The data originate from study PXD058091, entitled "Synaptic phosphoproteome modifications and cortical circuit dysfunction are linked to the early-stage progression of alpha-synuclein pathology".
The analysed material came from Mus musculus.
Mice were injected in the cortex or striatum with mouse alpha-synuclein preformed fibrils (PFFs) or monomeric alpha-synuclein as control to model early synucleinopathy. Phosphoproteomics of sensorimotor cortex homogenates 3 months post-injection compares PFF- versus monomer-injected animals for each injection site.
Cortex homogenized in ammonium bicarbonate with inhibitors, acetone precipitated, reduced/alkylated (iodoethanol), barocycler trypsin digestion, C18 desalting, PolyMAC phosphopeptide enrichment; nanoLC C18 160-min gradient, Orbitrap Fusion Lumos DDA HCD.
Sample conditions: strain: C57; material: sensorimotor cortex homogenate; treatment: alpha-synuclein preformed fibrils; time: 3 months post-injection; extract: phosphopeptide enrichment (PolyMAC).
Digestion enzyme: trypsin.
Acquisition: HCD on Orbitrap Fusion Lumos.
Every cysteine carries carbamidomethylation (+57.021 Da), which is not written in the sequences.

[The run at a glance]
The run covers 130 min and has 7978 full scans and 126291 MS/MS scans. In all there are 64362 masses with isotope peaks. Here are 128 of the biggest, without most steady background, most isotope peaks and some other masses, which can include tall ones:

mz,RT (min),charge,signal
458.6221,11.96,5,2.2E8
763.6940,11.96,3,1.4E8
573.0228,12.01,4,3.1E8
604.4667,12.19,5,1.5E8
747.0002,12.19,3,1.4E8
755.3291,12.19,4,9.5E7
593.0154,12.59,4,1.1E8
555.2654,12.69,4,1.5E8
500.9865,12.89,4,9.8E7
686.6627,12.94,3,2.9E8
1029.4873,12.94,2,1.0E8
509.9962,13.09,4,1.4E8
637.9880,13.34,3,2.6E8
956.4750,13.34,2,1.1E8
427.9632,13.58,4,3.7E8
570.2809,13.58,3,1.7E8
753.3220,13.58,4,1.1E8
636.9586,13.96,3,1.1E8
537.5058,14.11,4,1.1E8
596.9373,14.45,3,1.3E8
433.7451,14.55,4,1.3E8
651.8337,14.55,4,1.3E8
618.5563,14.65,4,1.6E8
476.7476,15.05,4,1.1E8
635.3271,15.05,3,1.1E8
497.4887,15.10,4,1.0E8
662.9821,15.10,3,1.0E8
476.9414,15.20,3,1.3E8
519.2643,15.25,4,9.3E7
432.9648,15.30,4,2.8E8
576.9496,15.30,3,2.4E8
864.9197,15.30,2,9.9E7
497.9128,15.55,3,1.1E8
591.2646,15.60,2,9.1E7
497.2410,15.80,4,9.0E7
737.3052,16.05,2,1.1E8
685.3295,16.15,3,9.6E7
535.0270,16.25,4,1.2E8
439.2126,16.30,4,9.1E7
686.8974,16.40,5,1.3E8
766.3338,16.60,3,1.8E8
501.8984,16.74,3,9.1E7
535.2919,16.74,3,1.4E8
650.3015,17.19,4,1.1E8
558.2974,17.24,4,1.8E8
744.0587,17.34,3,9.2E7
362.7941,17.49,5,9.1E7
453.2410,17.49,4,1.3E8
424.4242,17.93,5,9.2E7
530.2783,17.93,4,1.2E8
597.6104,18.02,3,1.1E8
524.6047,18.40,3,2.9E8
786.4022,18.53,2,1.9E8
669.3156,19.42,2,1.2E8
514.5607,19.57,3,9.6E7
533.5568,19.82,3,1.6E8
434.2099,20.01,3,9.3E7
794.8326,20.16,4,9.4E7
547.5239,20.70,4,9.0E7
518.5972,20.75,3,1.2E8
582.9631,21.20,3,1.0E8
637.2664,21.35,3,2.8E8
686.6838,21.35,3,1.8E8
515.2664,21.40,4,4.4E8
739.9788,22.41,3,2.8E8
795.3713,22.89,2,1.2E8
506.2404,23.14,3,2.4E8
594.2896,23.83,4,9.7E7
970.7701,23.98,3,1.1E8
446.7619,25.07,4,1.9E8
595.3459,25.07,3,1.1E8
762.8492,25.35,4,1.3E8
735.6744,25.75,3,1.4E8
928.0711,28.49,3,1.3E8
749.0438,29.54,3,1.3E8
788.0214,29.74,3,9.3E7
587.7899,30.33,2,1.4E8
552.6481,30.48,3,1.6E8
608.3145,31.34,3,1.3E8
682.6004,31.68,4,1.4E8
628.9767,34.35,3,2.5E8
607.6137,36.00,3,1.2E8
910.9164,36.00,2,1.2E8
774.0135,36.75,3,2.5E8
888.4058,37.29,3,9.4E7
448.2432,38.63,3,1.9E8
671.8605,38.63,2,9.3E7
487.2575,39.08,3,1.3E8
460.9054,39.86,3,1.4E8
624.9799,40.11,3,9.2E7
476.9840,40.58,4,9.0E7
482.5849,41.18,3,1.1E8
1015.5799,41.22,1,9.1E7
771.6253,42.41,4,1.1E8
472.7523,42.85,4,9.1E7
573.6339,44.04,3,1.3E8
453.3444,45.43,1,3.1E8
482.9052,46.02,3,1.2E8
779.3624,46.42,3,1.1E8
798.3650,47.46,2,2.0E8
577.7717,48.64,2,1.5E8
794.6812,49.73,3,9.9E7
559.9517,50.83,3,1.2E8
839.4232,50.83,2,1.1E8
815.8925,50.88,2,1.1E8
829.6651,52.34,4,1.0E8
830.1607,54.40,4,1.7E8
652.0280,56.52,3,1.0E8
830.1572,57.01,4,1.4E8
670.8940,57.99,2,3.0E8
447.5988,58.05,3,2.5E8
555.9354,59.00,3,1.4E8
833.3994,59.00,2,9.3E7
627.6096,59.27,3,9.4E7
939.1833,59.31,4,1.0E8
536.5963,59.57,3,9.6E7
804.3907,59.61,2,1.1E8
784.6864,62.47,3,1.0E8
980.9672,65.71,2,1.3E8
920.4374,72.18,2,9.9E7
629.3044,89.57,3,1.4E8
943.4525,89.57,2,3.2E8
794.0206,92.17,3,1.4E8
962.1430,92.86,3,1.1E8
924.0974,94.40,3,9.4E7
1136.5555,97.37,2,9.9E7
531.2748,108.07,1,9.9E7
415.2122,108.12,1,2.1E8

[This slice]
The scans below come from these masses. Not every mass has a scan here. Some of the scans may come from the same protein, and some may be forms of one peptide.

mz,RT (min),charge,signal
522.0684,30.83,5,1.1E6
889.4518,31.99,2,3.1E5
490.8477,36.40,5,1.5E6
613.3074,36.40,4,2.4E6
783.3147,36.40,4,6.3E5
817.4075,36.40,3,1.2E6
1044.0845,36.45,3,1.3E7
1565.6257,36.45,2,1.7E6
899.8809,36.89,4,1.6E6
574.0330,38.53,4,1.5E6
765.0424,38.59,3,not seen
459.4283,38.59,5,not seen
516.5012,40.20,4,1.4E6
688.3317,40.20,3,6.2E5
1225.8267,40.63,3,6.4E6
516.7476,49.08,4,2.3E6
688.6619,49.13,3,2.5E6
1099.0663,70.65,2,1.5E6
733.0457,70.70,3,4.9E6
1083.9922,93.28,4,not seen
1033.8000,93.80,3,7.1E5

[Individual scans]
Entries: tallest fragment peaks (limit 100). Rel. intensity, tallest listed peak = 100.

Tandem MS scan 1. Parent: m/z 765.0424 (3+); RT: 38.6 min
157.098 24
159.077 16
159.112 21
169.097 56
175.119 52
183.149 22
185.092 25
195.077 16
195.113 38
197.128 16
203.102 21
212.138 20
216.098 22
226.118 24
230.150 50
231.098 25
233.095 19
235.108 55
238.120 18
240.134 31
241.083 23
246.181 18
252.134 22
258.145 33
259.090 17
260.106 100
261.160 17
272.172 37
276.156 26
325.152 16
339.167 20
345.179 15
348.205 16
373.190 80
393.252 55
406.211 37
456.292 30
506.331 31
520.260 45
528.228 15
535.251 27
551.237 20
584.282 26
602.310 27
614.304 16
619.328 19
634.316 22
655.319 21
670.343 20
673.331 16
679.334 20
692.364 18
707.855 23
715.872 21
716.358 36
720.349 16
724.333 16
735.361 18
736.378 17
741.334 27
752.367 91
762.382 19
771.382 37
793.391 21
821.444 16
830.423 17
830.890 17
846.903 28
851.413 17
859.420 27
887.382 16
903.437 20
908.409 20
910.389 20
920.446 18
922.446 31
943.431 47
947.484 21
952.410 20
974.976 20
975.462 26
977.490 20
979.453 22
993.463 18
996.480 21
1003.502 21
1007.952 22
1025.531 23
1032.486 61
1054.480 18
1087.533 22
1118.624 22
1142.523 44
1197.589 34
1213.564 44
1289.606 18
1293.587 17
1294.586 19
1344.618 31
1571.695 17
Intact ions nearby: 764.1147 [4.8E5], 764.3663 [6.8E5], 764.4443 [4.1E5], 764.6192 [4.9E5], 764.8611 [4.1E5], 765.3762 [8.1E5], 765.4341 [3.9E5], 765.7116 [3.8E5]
Possible sequences:
1) TKN[+0.9840]GLSPLHMAAQGDHVECVK 0.95
From: Ankyrin-2 (Ank2, Q8C8R3)
Matched peaks: 212.14 is b2-H2O; 230.15 is b2; 246.18 is y2; 258.15 is b5++; 345.18 is b3; 348.21 is internal PLH; 406.21 is y3; 535.25 is y4; 602.31 is b6; 741.33 is y13++; 771.38 is y6; 943.43 is y8; 974.98 is y18++; 1032.49 is y19++; 1087.53 is y20-H2O++; 1142.52 is y10; 1213.56 is y11

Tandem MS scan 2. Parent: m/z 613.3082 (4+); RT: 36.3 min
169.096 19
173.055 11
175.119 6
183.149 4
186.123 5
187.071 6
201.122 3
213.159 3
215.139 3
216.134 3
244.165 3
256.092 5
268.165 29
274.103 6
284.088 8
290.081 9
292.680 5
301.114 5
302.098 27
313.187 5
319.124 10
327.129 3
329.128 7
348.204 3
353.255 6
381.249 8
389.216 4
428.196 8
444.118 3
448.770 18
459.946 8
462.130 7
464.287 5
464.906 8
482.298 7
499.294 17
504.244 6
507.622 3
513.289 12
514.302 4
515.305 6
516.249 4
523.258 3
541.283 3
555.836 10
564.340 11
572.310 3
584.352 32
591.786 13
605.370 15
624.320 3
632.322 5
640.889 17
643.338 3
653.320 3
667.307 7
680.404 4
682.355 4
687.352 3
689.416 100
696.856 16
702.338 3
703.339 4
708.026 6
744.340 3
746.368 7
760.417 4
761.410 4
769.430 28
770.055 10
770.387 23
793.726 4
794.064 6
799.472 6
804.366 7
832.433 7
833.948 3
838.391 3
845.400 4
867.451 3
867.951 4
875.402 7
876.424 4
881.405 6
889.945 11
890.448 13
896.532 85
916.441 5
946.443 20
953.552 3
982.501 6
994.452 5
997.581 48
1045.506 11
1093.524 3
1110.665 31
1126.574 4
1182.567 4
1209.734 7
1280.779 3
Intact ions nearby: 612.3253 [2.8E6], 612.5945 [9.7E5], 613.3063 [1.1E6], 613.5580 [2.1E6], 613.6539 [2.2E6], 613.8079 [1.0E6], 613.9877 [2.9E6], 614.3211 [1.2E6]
Possible sequences:
1) AAADSAGKN[+0.9840]GLTPLHVAAHYDNQK 0.95
From: Ankyrin-2 (Ank2, Q8C8R3)
Matched peaks: 186.12 is a3; 389.22 is y3; 464.91 is y12+++; 504.24 is y4; 523.26 is y9++; 591.79 is y10++; 667.31 is y5; 696.86 is y12++; 708.03 is y20+++; 746.37 is y21+++; 770.06 is y22+++; 770.39 is y22+++ isotope; 793.73 is y23+++; 794.06 is y23+++ isotope; 804.37 is y6; 832.43 is y15++; 875.40 is y7; 889.95 is y16++; 890.45 is y16++ isotope; 946.44 is y8; 982.50 is y18++; 1045.51 is y9; 1182.57 is y10

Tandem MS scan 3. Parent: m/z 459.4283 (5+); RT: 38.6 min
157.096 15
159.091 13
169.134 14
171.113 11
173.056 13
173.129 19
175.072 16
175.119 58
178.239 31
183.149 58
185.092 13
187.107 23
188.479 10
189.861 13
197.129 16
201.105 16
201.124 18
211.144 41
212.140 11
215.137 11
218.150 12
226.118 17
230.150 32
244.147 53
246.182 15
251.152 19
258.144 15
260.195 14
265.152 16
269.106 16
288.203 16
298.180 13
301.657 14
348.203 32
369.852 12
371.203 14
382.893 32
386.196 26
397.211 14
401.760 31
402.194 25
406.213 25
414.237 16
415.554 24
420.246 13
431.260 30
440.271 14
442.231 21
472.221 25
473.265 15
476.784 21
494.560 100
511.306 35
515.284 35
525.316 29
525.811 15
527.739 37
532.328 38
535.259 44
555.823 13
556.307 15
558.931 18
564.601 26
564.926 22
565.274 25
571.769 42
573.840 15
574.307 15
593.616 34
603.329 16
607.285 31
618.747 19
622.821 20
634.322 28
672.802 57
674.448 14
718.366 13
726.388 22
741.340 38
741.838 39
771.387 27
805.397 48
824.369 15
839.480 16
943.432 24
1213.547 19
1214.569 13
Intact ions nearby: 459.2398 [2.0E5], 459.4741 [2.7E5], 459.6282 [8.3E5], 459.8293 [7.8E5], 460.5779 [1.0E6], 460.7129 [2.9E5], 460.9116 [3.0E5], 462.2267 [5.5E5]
Same neutral mass as scan 1, at another charge and at about the same time. Recurring here: that scan's b5++, y2, y3, y4, y6, y8, y11 and y13++.
Possible sequences:
1) TKN[+0.9840]GLSPLHMAAQGDHVECVK 0.95
From: Ankyrin-2 (Ank2, Q8C8R3)
Matched peaks: 212.14 is b2-H2O; 230.15 is b2; 246.18 is y2; 258.14 is b5++; 301.66 is b6++; 348.20 is internal PLH; 386.20 is y6++; 402.19 is b4; 406.21 is y3; 414.24 is internal KN[+0.9840]GL; 472.22 is y8++; 494.56 is y13+++; 515.28 is b5; 527.74 is y9-NH3++; 535.26 is y4; 564.60 is y15+++; 571.77 is y10++; 593.62 is y16+++; 607.29 is y11++; 634.32 is y5; 672.80 is y12++; 741.34 is y13++; 741.84 is y13++ isotope; 771.39 is y6; 943.43 is y8; 1213.55 is y11

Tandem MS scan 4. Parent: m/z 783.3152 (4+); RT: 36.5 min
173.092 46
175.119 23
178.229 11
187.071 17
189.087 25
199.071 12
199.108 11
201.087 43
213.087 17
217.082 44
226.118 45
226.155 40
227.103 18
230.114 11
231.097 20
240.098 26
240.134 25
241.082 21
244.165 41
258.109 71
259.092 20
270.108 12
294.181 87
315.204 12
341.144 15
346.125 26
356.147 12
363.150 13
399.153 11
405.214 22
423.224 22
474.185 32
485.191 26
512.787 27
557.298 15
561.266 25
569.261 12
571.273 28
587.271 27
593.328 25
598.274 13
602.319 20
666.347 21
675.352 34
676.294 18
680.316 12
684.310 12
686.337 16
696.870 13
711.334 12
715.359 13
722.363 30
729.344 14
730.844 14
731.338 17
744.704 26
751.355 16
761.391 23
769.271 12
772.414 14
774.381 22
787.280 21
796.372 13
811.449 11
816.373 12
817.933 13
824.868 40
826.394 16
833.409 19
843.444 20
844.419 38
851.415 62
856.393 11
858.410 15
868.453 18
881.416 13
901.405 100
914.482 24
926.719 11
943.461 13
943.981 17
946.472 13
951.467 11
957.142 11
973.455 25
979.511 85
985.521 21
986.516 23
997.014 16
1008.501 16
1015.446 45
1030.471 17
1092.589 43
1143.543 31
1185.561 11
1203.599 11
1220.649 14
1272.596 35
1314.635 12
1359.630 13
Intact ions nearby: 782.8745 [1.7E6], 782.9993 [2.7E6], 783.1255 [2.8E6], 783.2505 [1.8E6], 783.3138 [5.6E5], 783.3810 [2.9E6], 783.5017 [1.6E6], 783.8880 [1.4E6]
Possible sequences:
1) ESES[+79.9663]DQEPEEEIGMTSEKNPQDEQER 0.95
2) ES[+79.9663]ESDQEPEEEIGMTSEKNPQDEQER 0.05
The doubt is over which residue is modified.
From: a variant or close relative of Ankyrin-2 (Ank2, Q8C8R3)
Matched peaks under the best match: 175.12 is y1; 189.09 is a2; 199.07 is b2-H2O; 217.08 is b2; 341.14 is internal PQD; 346.13 is b3; 356.15 is internal EPE; 485.19 is internal EPEE; 561.27 is y4; 598.27 is internal PEEEI; 676.29 is y5; 680.32 is y11++; 730.84 is y12++; 787.28 is b7-H3PO4; 824.87 is y14++; 881.42 is y15++; 901.41 is y7; 1015.45 is y8; 1143.54 is y9; 1272.60 is y10; 1359.63 is y11

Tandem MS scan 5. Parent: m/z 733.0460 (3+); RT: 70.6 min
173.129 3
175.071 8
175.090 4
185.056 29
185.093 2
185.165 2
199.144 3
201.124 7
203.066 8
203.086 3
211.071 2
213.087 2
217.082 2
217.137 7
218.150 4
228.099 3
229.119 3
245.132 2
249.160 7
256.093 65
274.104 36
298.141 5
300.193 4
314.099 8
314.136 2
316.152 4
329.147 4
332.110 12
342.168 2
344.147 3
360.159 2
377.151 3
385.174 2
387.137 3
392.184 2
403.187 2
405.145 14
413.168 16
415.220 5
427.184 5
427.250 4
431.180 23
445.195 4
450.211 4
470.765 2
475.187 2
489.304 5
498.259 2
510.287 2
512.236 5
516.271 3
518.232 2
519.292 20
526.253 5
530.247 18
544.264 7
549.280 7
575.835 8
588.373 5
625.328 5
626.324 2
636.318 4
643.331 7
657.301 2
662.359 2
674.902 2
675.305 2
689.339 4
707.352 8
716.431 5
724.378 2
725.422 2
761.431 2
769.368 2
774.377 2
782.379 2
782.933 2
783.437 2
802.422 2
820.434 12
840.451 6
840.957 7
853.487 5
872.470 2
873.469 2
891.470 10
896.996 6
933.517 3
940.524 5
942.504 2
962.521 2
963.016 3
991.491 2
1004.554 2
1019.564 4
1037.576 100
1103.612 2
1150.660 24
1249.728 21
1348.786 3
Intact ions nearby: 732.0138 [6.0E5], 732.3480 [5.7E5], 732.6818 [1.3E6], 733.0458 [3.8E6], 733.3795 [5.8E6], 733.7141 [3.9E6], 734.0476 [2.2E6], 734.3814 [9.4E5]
Possible sequences:
1) DSAMIDDTVVIPSHQVSALAK 0.99
From: Ankyrin-2 (Ank2, Q8C8R3)
Matched peaks: 175.07 is a2; 175.09 is internal AM-CO; 185.06 is b2-H2O; 185.09 is internal PS; 199.14 is internal VV; 201.12 is y2-NH3; 203.07 is b2; 203.09 is internal AM; 217.08 is internal DT; 217.14 is internal MI-CO; 218.15 is y2; 229.12 is internal ID; 245.13 is internal MI; 256.09 is b3-H2O; 274.10 is b3; 298.14 is internal DTV-H2O; 300.19 is internal TVV; 314.10 is internal DDT-H2O; 316.15 is internal DTV; 332.11 is internal DDT; 344.15 is internal IDD; 360.16 is internal MID; 377.15 is a4; 387.14 is b4-H2O; 405.15 is b4; 415.22 is internal DTVV; 427.25 is y8++; 431.18 is internal DDTV; 445.20 is internal IDDT; 450.21 is internal PSHQ; 470.77 is y9++; 475.19 is internal MIDD; 489.30 is y5; 510.29 is y10-H2O++; 518.23 is b5; 519.29 is y10++; 549.28 is internal PSHQV; 575.84 is y11++; 588.37 is y6; 674.90 is y13++; 716.43 is y7; 725.42 is y14++; 782.93 is y15++; 783.44 is y15++ isotope; 840.45 is y16++; 840.96 is y16++ isotope; 853.49 is y8; 897.00 is y17++; 940.52 is y9; 962.52 is y18++; 963.02 is y18++ isotope; 1019.56 is y10-H2O; 1037.58 is y10; 1150.66 is y11; 1249.73 is y12; 1348.79 is y13

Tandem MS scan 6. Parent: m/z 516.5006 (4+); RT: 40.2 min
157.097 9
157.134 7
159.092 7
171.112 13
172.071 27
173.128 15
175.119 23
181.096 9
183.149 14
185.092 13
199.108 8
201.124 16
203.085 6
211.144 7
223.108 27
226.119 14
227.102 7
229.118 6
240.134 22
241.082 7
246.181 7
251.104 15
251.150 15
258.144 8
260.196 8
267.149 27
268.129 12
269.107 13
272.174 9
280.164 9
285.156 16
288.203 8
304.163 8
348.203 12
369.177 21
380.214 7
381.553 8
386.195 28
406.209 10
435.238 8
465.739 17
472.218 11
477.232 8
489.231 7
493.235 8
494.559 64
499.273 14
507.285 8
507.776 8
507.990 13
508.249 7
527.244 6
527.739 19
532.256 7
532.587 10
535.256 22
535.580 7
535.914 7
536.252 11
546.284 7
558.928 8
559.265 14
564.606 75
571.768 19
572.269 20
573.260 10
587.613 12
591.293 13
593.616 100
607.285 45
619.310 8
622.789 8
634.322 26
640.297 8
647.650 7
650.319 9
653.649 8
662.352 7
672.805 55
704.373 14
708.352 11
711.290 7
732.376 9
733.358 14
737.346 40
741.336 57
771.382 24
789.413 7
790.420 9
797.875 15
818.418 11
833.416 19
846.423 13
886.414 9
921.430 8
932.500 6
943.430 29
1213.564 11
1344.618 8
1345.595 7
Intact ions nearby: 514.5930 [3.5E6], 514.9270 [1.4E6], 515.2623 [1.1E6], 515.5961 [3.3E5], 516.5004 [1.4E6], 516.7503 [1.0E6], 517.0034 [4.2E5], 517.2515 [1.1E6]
Compared with scan 3, the neutral mass is about 230.13 Da lighter. The peaks in common include that scan's y10++, y11, y11++, y12++, y13++, y13+++, y15+++ and y16+++. Moved by the same mass: that scan's b5 to 285.16 (b3 here).
Possible sequences:
1) NGLSPLHMAAQGDHVECVK 0.99
From: Ankyrin-2 (Ank2, Q8C8R3)
Matched peaks: 157.10 is internal SP-CO; 171.11 is internal GL; 172.07 is b2; 173.13 is internal LS-CO; 183.15 is internal PL-CO; 185.09 is internal SP; 201.12 is internal LS; 203.09 is internal MA; 211.14 is internal PL; 229.12 is internal VE; 240.13 is internal GLS-H2O; 246.18 is y2; 251.15 is internal LH; 258.14 is internal GLS; 267.15 is b3-H2O; 268.13 is y4++; 269.11 is internal HM; 285.16 is b3; 348.20 is internal PLH; 386.20 is y6++; 406.21 is y3; 435.24 is internal SPLH; 472.22 is y8++; 477.23 is b14+++; 494.56 is y13+++; 527.24 is y9-H2O++; 527.74 is y9-NH3++; 532.26 is y14+++; 532.59 is y14+++ isotope; 535.26 is y4; 536.25 is y9++; 564.61 is y15+++; 571.77 is y10++; 572.27 is y10++ isotope; 593.62 is y16+++; 607.29 is y11++; 634.32 is y5; 650.32 is y18+++; 672.81 is y12++; 741.34 is y13++; 771.38 is y6; 797.88 is y14++; 886.41 is y7; 943.43 is y8; 1213.56 is y11; 1344.62 is y12

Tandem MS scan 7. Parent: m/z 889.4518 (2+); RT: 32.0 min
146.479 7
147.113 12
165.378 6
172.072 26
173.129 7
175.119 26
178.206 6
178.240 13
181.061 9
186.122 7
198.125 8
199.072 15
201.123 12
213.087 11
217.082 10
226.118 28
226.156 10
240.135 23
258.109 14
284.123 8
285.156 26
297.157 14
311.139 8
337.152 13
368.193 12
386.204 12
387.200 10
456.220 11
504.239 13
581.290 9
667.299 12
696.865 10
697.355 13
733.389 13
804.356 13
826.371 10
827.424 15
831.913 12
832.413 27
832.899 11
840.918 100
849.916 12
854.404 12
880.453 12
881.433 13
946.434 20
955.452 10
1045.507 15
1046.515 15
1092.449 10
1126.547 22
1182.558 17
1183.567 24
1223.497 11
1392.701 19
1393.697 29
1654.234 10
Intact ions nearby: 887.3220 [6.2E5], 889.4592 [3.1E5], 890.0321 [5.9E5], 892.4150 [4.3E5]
Relative to scan 2, this peptide measures about 672.31 Da lighter. Shared peaks include scan 2's y4, y5, y6, y8, y9, y10 and y12++.
Possible sequences:
1) NGLTPLHVAAHYDNQK 0.99
From: Ankyrin-2 (Ank2, Q8C8R3)
Matched peaks: 147.11 is y1; 172.07 is b2; 285.16 is b3; 368.19 is b4-H2O; 386.20 is b4; 504.24 is y4; 667.30 is y5; 696.87 is y12++; 733.39 is b7; 804.36 is y6; 880.45 is precursor-H2O++; 946.43 is y8; 1045.51 is y9; 1046.52 is y9 isotope; 1182.56 is y10; 1183.57 is y10 isotope; 1392.70 is y12; 1393.70 is y12 isotope

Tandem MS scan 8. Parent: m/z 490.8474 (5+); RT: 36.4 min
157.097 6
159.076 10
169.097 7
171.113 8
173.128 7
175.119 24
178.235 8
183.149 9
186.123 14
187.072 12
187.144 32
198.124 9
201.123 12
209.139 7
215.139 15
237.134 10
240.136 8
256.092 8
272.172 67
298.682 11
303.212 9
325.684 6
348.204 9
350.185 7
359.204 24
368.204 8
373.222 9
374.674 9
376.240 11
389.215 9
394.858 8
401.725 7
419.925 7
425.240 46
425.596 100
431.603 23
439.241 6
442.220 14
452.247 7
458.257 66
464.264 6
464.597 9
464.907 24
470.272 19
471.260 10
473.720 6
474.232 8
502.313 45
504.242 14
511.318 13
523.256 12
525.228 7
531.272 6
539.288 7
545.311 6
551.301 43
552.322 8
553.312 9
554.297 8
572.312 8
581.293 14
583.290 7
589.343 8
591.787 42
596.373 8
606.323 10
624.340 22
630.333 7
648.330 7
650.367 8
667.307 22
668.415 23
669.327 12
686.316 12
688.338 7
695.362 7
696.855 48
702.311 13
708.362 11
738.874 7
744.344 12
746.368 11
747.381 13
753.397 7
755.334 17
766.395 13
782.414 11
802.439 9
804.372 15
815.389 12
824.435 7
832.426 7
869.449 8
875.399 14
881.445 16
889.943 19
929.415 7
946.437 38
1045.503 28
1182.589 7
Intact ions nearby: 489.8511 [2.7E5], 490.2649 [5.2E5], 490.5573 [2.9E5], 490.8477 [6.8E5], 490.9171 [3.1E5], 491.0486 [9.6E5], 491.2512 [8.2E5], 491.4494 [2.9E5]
Same neutral mass as scan 2, in a different charge state and at about the same time. Recurring here: that scan's y9, y9++, y10++, y12++, y12+++, y15++, y16++ and y21+++.
Possible sequences:
1) AAADSAGKN[+0.9840]GLTPLHVAAHYDNQK 0.90
From: Ankyrin-2 (Ank2, Q8C8R3)
Matched peaks: 186.12 is a3; 348.20 is internal PLH; 389.22 is y3; 394.86 is y10+++; 464.91 is y12+++; 473.72 is y8++; 504.24 is y4; 523.26 is y9++; 589.34 is internal PLHVAA; 591.79 is y10++; 648.33 is y11++; 667.31 is y5; 688.34 is y12-NH3++; 696.86 is y12++; 738.87 is y13-NH3++; 746.37 is y21+++; 747.38 is y13++; 804.37 is y6; 832.43 is y15++; 875.40 is y7; 881.45 is y16-NH3++; 889.94 is y16++; 929.42 is y8-NH3; 946.44 is y8; 1045.50 is y9

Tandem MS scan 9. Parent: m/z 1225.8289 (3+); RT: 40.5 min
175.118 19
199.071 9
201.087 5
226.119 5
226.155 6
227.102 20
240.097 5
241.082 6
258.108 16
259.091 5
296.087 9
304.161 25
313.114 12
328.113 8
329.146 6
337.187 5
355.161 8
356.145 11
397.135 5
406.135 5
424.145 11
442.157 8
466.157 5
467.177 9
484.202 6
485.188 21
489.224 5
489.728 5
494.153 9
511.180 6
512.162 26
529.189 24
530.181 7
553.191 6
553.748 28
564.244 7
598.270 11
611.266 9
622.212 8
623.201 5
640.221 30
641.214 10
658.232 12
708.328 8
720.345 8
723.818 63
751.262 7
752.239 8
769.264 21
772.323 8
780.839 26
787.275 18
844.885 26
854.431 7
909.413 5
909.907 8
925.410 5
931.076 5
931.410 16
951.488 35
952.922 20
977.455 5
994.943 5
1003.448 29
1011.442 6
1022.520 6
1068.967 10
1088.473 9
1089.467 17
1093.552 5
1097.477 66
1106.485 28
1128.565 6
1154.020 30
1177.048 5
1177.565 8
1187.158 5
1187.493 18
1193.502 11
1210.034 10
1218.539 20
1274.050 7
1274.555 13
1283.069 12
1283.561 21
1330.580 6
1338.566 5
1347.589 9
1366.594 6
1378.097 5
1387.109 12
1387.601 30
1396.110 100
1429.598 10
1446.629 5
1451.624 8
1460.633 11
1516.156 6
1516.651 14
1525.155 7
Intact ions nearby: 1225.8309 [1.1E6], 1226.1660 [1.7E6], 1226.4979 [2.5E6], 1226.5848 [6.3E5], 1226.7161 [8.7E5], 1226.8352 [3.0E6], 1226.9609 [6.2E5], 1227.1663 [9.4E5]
Compared with scan 4, this peptide measures about 545.23 Da heavier. Recurring here: that scan's y1. Shifted by that mass, divided by the ion's charge: scan 4's y4 to 1106.49 (y8 here), y7 to 1446.63 (y11 here), y11++ to 952.92 (y15++ here), y12++ to 1003.45 (y16++ here), y14++ to 1097.48 (y18++ here).
Possible sequences:
1) ESES[+79.9663]DQEPEEEIGMTSEKNPQDEQERMEER 0.55
2) ES[+79.9663]ESDQEPEEEIGMTSEKNPQDEQERMEER 0.45
The doubt is over which residue is modified.
From: a variant or close relative of Ankyrin-2 (Ank2, Q8C8R3)
Matched peaks under the best match: 175.12 is y1; 199.07 is b2-H2O; 226.12 is internal PQ; 227.10 is internal EP; 240.10 is internal QE-H2O; 241.08 is internal EE-H2O; 258.11 is internal QE; 259.09 is internal EE; 304.16 is y2; 328.11 is b3-H2O; 355.16 is internal QEP; 356.15 is internal EPE; 484.20 is internal QEPE; 485.19 is internal EPEE; 489.22 is y7++; 489.73 is y7++ isotope; 553.75 is y8++; 564.24 is y4; 598.27 is internal PEEEI; 611.27 is y9++; 658.23 is b6-H3PO4; 720.35 is y5; 723.82 is y11++; 772.32 is y12-NH3++; 780.84 is y12++; 787.28 is b7-H3PO4; 844.89 is y13++; 909.41 is y14++; 909.91 is y14++ isotope; 952.92 is y15++; 977.46 is y7; 994.94 is y16-NH3++; 1003.45 is y16++; 1068.97 is y17++; 1088.47 is y8-H2O; 1089.47 is y8-NH3; 1097.48 is y18++; 1106.49 is y8; 1154.02 is y19++; 1210.03 is y20-NH3++; 1218.54 is y20++; 1274.05 is y21-H2O++; 1274.56 is y21-NH3++; 1283.07 is y21++; 1283.56 is y21++ isotope; 1338.57 is y22-H2O++; 1347.59 is y22++; 1387.11 is y23-H2O++; 1387.60 is y23-NH3++; 1396.11 is y23++; 1429.60 is y11-NH3; 1446.63 is y11; 1451.62 is y24-H2O++; 1460.63 is y24++; 1516.16 is y25-NH3++; 1516.65 is y25-NH3++ isotope

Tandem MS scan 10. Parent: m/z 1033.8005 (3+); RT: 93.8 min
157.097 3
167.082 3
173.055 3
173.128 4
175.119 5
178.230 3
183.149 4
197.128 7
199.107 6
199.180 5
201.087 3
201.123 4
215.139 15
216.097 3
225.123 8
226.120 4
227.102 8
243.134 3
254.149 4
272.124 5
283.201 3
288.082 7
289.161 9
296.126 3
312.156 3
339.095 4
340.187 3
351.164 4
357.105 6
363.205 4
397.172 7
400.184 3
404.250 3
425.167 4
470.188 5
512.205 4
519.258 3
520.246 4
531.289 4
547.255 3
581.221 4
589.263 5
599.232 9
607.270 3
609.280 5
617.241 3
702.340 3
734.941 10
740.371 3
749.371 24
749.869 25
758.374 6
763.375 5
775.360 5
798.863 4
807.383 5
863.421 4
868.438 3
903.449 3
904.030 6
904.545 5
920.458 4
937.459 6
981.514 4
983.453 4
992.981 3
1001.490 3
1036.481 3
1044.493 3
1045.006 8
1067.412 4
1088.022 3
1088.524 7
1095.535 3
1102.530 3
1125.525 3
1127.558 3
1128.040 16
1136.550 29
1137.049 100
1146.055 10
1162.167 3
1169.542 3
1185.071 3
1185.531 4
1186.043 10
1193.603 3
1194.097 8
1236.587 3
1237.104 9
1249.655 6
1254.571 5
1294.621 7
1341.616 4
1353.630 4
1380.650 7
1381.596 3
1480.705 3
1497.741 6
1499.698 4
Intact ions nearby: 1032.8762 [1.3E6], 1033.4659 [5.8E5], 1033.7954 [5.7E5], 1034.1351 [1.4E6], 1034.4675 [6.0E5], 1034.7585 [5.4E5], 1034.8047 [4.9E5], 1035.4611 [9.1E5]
Possible sequences:
1) ELGDDSLPSSQFLDGMNYLRYS[+79.9663]LEGGR 0.98
From: Ankyrin-2 (Ank2, Q8C8R3)
Matched peaks: 175.12 is y1; 215.14 is a2; 225.12 is b2-H2O; 243.13 is b2; 272.12 is internal PSS; 288.08 is internal GDD; 289.16 is y3; 397.17 is b4-H2O; 400.18 is internal PSSQ; 531.29 is y5; 599.23 is b6-H2O; 617.24 is b6; 749.37 is y13-H3PO4++; 749.87 is y13-H3PO4++ isotope; 763.38 is y7-H3PO4; 863.42 is y15-H3PO4++; 1044.49 is y18-H3PO4++; 1088.02 is y19-H3PO4++; 1088.52 is y19-H3PO4++ isotope; 1136.55 is y20-H3PO4++; 1185.53 is y20++; 1186.04 is y20++ isotope

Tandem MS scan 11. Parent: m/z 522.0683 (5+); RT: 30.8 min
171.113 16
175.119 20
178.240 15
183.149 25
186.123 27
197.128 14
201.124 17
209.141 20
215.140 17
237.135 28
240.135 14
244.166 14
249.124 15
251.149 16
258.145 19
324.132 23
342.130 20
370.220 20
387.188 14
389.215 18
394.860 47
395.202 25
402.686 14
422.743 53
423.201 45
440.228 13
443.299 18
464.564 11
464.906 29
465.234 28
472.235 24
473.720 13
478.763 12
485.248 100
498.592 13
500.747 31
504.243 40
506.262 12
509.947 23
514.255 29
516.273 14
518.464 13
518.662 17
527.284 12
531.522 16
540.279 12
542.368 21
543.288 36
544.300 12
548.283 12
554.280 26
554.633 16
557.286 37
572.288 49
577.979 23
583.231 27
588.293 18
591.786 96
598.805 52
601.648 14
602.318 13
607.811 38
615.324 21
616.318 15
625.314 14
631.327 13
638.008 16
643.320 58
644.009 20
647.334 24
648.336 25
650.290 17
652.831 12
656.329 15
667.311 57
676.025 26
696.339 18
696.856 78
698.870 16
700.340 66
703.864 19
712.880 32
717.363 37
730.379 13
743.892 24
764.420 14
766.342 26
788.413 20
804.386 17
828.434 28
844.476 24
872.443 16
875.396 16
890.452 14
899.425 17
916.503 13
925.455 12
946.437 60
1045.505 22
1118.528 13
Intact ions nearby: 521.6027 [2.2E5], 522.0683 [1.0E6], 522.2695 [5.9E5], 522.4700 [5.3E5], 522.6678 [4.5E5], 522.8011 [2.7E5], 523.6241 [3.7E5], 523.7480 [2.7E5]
Relative to scan 2, this peptide measures about 156.10 Da heavier. Shared peaks include that scan's y4, y5, y7, y8, y9, y10++, y12++ and y12+++.
Possible sequences:
1) RAAADSAGKN[+0.9840]GLTPLHVAAHYDNQK 0.98
From: Ankyrin-2 (Ank2, Q8C8R3)
Matched peaks: 171.11 is internal GL; 186.12 is internal GK; 197.13 is internal LT-H2O; 209.14 is internal HV-CO; 215.14 is internal LT; 237.14 is internal HV; 251.15 is internal LH; 258.15 is y2-NH3; 370.22 is b4; 387.19 is internal N[+0.9840]GLT; 389.22 is y3; 394.86 is y10+++; 402.69 is y6++; 464.91 is y12+++; 472.24 is b10++; 473.72 is y8++; 485.25 is b5; 498.59 is y13+++; 500.75 is b11++; 504.24 is y4; 514.26 is y9-H2O++; 518.46 is precursor-H2O^5; 518.66 is precursor-NH3^5; 548.28 is b12-H2O++; 557.29 is b12++; 572.29 is b6; 577.98 is b18+++; 591.79 is y10++; 598.81 is b13-H2O++; 601.65 is b19+++; 607.81 is b13++; 615.32 is a7; 625.31 is b7-H2O; 643.32 is b7; 647.33 is b20+++; 648.34 is y11++; 650.29 is y5-NH3; 656.33 is b14++; 667.31 is y5; 696.86 is y12++; 700.34 is b8; 703.86 is b15-H2O++; 712.88 is b15++; 828.43 is b9; 875.40 is y7; 925.46 is b10-H2O; 946.44 is y8; 1045.51 is y9

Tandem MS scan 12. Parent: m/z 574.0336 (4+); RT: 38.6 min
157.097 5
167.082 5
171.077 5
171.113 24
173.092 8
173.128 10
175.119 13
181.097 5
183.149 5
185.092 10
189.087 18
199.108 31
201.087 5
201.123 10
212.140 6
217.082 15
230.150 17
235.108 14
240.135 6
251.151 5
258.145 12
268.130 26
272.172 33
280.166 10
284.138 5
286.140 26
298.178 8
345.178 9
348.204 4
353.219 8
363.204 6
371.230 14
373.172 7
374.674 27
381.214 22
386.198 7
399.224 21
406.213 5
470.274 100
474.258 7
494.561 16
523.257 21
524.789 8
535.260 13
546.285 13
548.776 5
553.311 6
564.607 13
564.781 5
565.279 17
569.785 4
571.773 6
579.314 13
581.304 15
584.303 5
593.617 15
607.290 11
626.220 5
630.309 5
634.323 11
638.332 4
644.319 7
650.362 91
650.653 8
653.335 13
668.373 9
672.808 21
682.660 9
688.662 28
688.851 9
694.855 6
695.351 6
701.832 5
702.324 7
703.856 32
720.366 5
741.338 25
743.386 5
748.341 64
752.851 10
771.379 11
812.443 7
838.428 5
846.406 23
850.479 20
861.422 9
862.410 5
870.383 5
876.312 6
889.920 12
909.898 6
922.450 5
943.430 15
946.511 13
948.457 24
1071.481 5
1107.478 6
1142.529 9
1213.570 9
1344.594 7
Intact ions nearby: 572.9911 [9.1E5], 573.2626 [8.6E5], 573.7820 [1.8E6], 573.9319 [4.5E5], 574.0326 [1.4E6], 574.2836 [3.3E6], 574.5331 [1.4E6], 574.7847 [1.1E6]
Same neutral mass as scan 1, in a different charge state and at about the same time. Recurring here: scan 1's b5++, y3, y4, y6, y8, y10, y11 and y13++.
Possible sequences:
1) TKN[+0.9840]GLSPLHMAAQGDHVECVK 0.98
From: Ankyrin-2 (Ank2, Q8C8R3)
Matched peaks: 173.09 is b3++; 212.14 is b2-H2O; 230.15 is b2; 258.15 is b5++; 268.13 is y4++; 280.17 is internal LSP-H2O; 286.14 is internal N[+0.9840]GL; 298.18 is internal LSP; 345.18 is b3; 348.20 is internal PLH; 373.17 is internal N[+0.9840]GLS; 386.20 is y6++; 406.21 is y3; 494.56 is y13+++; 535.26 is y4; 564.61 is y15+++; 569.79 is precursor-NH3++++; 571.77 is y10++; 584.30 is b6-H2O; 593.62 is y16+++; 607.29 is y11++; 634.32 is y5; 672.81 is y12++; 688.66 is y19+++; 695.35 is b14-H2O++; 741.34 is y13++; 771.38 is y6; 812.44 is b8; 846.41 is y15++; 889.92 is y16++; 943.43 is y8; 1071.48 is y9; 1142.53 is y10; 1213.57 is y11; 1344.59 is y12

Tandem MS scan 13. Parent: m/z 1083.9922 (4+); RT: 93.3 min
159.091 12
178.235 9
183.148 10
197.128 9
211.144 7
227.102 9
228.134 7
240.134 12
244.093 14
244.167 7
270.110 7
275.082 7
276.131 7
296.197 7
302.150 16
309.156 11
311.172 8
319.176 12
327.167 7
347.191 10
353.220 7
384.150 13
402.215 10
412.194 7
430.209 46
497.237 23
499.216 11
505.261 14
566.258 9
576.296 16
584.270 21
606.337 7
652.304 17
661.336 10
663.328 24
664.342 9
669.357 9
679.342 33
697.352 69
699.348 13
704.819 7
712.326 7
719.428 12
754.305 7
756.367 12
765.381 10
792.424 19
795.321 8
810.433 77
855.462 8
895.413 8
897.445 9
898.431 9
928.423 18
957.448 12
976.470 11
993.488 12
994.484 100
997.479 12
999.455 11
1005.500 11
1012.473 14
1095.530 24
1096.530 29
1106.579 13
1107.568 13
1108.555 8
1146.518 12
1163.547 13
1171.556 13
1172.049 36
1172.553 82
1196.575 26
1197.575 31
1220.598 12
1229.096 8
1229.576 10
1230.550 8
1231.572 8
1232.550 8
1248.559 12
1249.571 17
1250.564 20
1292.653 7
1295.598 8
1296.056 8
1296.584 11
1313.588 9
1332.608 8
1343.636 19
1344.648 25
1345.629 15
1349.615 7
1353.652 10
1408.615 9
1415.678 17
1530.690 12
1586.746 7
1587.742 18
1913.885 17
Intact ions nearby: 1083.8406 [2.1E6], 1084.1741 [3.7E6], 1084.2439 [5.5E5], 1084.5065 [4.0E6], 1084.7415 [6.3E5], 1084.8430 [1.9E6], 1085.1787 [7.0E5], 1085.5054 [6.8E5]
Possible sequences:
1) GLVHQAICNLNIT[+79.9663]LPIYAKES[+79.9663]ESDQEPEEEIGMTSEK 0.15
2) GLVHQAICNLNIT[+79.9663]LPIYAKESES[+79.9663]DQEPEEEIGMTSEK 0.15
3) GLVHQAICNLNIT[+79.9663]LPIY[+79.9663]AKESESDQEPEEEIGMTSEK 0.10
4) GLVHQAICNLNITLPIYAKES[+79.9663]ES[+79.9663]DQEPEEEIGMTSEK 0.10
The doubt is over which residue is modified.
From: Ankyrin-2 (Ank2, Q8C8R3), if the peptide is right
Matched peaks under the best match: 606.34 is b6; 652.30 is y6; 719.43 is b7; 765.38 is y7; 976.47 is b9-NH3; 993.49 is b9; 1106.58 is b10; 1220.60 is b11; 1231.57 is y11-H2O; 1232.55 is y11-NH3; 1249.57 is y11; 1250.56 is y11 isotope; 1296.06 is y22-H2O++

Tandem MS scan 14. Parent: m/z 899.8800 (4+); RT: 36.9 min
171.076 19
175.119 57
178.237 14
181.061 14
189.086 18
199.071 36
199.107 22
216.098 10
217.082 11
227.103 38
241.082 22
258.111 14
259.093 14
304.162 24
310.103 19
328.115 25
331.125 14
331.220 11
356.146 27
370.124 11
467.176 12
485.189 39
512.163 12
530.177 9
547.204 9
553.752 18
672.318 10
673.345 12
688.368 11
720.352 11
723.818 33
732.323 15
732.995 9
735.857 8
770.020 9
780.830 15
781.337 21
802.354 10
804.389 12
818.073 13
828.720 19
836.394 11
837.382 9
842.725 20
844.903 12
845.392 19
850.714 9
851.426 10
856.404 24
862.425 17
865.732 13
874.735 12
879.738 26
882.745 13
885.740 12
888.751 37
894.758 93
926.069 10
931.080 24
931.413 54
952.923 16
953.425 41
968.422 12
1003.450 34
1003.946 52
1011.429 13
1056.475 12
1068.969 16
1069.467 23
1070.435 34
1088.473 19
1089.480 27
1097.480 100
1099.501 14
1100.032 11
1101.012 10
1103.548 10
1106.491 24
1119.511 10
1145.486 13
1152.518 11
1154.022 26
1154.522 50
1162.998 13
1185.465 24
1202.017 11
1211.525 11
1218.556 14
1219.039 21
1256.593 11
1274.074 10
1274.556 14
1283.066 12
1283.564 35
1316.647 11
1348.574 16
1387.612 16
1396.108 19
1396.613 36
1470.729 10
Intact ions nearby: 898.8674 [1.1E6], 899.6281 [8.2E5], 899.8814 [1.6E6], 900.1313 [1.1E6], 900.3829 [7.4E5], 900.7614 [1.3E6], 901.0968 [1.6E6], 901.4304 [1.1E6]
Possible sequences:
1) ESESDQEPEEEIGMTSEKNPQDEQERMEER picked at isotope +1 0.95
From: a variant or close relative of Ankyrin-2 (Ank2, Q8C8R3)
Matched peaks: 175.12 is y1; 189.09 is a2; 199.07 is b2-H2O; 217.08 is b2; 304.16 is y2; 328.12 is b3-H2O; 331.13 is internal SDQ; 356.15 is internal EPE; 485.19 is internal EPEE; 530.18 is b5-H2O; 553.75 is y8++; 720.35 is y5; 723.82 is y11++; 780.83 is y12++; 781.34 is y12++ isotope; 931.08 is y23+++; 931.41 is y23+++ isotope; 952.92 is y15++; 953.43 is y15++ isotope; 1003.45 is y16++; 1003.95 is y16++ isotope; 1011.43 is b26+++; 1068.97 is y17++; 1069.47 is y17++ isotope; 1088.47 is y8-H2O; 1089.48 is y8-H2O isotope; 1097.48 is y18++; 1106.49 is y8; 1154.02 is y19++; 1154.52 is y19++ isotope; 1218.56 is y20++; 1274.07 is y21-H2O++; 1274.56 is y21-NH3++; 1283.07 is y21++; 1283.56 is y21++ isotope; 1387.61 is y23-NH3++; 1396.11 is y23++; 1396.61 is y23++ isotope

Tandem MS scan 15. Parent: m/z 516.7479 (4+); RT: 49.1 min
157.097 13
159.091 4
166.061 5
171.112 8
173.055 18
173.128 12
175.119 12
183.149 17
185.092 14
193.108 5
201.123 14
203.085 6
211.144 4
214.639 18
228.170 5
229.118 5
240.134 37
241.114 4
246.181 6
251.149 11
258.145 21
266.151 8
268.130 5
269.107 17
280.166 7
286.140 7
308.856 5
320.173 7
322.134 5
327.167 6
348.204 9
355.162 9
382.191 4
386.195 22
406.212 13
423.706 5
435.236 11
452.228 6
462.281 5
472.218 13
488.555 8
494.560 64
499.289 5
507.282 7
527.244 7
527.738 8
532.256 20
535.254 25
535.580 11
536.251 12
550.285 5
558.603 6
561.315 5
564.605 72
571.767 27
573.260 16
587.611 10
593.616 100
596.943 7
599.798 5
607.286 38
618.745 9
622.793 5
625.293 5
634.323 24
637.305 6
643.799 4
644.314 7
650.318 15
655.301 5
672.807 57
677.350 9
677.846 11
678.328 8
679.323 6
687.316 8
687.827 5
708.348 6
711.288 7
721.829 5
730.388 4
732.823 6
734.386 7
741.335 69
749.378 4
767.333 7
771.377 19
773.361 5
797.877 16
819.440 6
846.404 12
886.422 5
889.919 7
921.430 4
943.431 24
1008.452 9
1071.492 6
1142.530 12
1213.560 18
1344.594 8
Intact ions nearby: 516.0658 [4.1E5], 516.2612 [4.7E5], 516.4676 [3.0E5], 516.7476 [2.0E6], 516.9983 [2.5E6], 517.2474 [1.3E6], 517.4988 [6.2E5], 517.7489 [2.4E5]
Relative to scan 6, this peptide measures about 0.99 Da heavier. The peaks in common include scan 6's y12++, y13++, y13+++, y14++, y14+++, y15+++, y16+++ and y18+++. Shifted by that mass: scan 6's b2 to 173.06, b3 to 286.14.
Possible sequences:
1) N[+0.9840]GLSPLHMAAQGDHVECVK 0.95
From: Ankyrin-2 (Ank2, Q8C8R3)
Matched peaks: 157.10 is internal SP-CO; 171.11 is internal GL; 173.06 is b2; 173.13 is internal LS-CO; 183.15 is internal PL-CO; 185.09 is internal SP; 201.12 is internal LS; 203.09 is internal MA; 211.14 is internal PL; 228.17 is y2-H2O; 229.12 is internal VE; 241.11 is internal HM-CO; 246.18 is y2; 251.15 is internal LH; 258.15 is a3; 268.13 is y4++; 269.11 is internal HM; 286.14 is b3; 348.20 is internal PLH; 355.16 is b4-H2O; 382.19 is internal LHM; 386.20 is y6++; 406.21 is y3; 435.24 is internal SPLH; 472.22 is y8++; 494.56 is y13+++; 527.24 is y9-H2O++; 527.74 is y9-NH3++; 532.26 is y14+++; 535.25 is y4; 536.25 is y9++; 550.29 is internal PLHMA; 564.61 is y15+++; 571.77 is y10++; 593.62 is y16+++; 607.29 is y11++; 634.32 is y5; 650.32 is y18+++; 672.81 is y12++; 732.82 is y13-NH3++; 741.34 is y13++; 771.38 is y6; 797.88 is y14++; 846.40 is y15++; 889.92 is y16++; 943.43 is y8; 1071.49 is y9; 1142.53 is y10; 1213.56 is y11; 1344.59 is y12

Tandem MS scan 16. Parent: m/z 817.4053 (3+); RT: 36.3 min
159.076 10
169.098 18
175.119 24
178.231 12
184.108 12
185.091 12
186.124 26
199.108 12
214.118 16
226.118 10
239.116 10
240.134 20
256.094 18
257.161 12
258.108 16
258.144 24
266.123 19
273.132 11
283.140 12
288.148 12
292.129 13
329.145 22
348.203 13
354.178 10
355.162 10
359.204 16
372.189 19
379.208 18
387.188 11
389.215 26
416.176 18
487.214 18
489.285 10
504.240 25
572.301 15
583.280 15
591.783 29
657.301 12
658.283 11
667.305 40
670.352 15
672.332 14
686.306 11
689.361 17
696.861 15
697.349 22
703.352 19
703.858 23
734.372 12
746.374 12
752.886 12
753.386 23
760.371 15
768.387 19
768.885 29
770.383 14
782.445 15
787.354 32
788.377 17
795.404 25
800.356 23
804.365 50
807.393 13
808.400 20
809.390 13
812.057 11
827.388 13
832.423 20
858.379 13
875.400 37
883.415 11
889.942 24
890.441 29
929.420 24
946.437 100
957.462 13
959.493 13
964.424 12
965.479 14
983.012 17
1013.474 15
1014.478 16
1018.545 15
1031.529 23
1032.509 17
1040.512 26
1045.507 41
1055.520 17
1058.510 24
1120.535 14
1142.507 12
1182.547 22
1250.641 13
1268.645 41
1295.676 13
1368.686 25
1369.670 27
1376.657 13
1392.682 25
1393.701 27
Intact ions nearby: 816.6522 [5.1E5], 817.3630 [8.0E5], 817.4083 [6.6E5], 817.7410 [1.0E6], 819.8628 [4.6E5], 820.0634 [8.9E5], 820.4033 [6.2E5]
The same neutral mass as scan 8, in a different charge state and at about the same time. The peaks in common include scan 8's y6, y7, y8, y9, y10++, y12++, y15++ and y16++.
Possible sequences:
1) AAADSAGKN[+0.9840]GLTPLHVAAHYDNQK 0.98
From: Ankyrin-2 (Ank2, Q8C8R3)
Matched peaks: 159.08 is internal SA; 186.12 is a3; 199.11 is internal TP; 214.12 is b3; 257.16 is y2-H2O; 258.11 is internal AAD; 258.14 is y2-NH3; 329.15 is b4; 348.20 is internal PLH; 372.19 is y3-NH3; 379.21 is internal HVAA; 387.19 is internal N[+0.9840]GLT; 389.22 is y3; 416.18 is b5; 487.21 is b6; 504.24 is y4; 583.28 is y10-NH3++; 591.78 is y10++; 667.31 is y5; 672.33 is b8; 696.86 is y12++; 703.35 is b15++; 703.86 is b15++ isotope; 752.89 is b16++; 753.39 is b16++ isotope; 787.35 is b9; 795.40 is y14-NH3++; 804.37 is y6; 832.42 is y15++; 858.38 is y7-NH3; 875.40 is y7; 889.94 is y16++; 890.44 is y16++ isotope; 929.42 is y8-NH3; 946.44 is y8; 957.46 is b11; 965.48 is b20-NH3++; 1040.51 is b12-H2O; 1045.51 is y9; 1058.51 is b12; 1182.55 is y10; 1250.64 is b14-H2O; 1268.65 is b14; 1392.68 is y12

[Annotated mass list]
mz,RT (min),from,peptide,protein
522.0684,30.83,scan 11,RAAADSAGKN[+0.9840]GLTPLHVAAHYDNQK,Ank2
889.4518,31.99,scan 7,NGLTPLHVAAHYDNQK,Ank2
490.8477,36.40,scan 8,AAADSAGKN[+0.9840]GLTPLHVAAHYDNQK,Ank2
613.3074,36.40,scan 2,AAADSAGKN[+0.9840]GLTPLHVAAHYDNQK,Ank2
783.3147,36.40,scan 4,ESES[+79.9663]DQEPEEEIGMTSEKNPQDEQER (site uncertain),a variant or close relative of Ank2
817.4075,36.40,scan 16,AAADSAGKN[+0.9840]GLTPLHVAAHYDNQK,Ank2
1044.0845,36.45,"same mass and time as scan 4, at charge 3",ESES[+79.9663]DQEPEEEIGMTSEKNPQDEQER (site uncertain),a variant or close relative of Ank2
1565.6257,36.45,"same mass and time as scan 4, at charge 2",ESES[+79.9663]DQEPEEEIGMTSEKNPQDEQER (site uncertain),a variant or close relative of Ank2
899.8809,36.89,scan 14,ESESDQEPEEEIGMTSEKNPQDEQERMEER picked at isotope +1,a variant or close relative of Ank2
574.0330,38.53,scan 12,TKN[+0.9840]GLSPLHMAAQGDHVECVK,Ank2
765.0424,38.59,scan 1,TKN[+0.9840]GLSPLHMAAQGDHVECVK,Ank2
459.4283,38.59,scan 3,TKN[+0.9840]GLSPLHMAAQGDHVECVK,Ank2
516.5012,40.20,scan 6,NGLSPLHMAAQGDHVECVK,Ank2
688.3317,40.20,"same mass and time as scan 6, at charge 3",NGLSPLHMAAQGDHVECVK,Ank2
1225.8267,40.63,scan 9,ESES[+79.9663]DQEPEEEIGMTSEKNPQDEQERMEER (site uncertain),a variant or close relative of Ank2
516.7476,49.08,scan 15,N[+0.9840]GLSPLHMAAQGDHVECVK,Ank2
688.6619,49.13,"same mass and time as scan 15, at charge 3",N[+0.9840]GLSPLHMAAQGDHVECVK,Ank2
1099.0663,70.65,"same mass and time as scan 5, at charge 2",DSAMIDDTVVIPSHQVSALAK,Ank2
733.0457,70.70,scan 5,DSAMIDDTVVIPSHQVSALAK,Ank2
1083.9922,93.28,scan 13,GLVHQAICNLNIT[+79.9663]LPIYAKES[+79.9663]ESDQEPEEEIGMTSEK (only a guess),"Ank2, if the peptide is right"
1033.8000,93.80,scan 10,ELGDDSLPSSQFLDGMNYLRYS[+79.9663]LEGGR,Ank2

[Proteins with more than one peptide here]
- Scans 1, 2, 3, 4, 5, 6, 7, 8, 9, 10, 11, 12, 14, 15 and 16: 9 peptides of Ankyrin-2 (Ank2, Q8C8R3) or of its close relatives. Scan 13 may belong here too.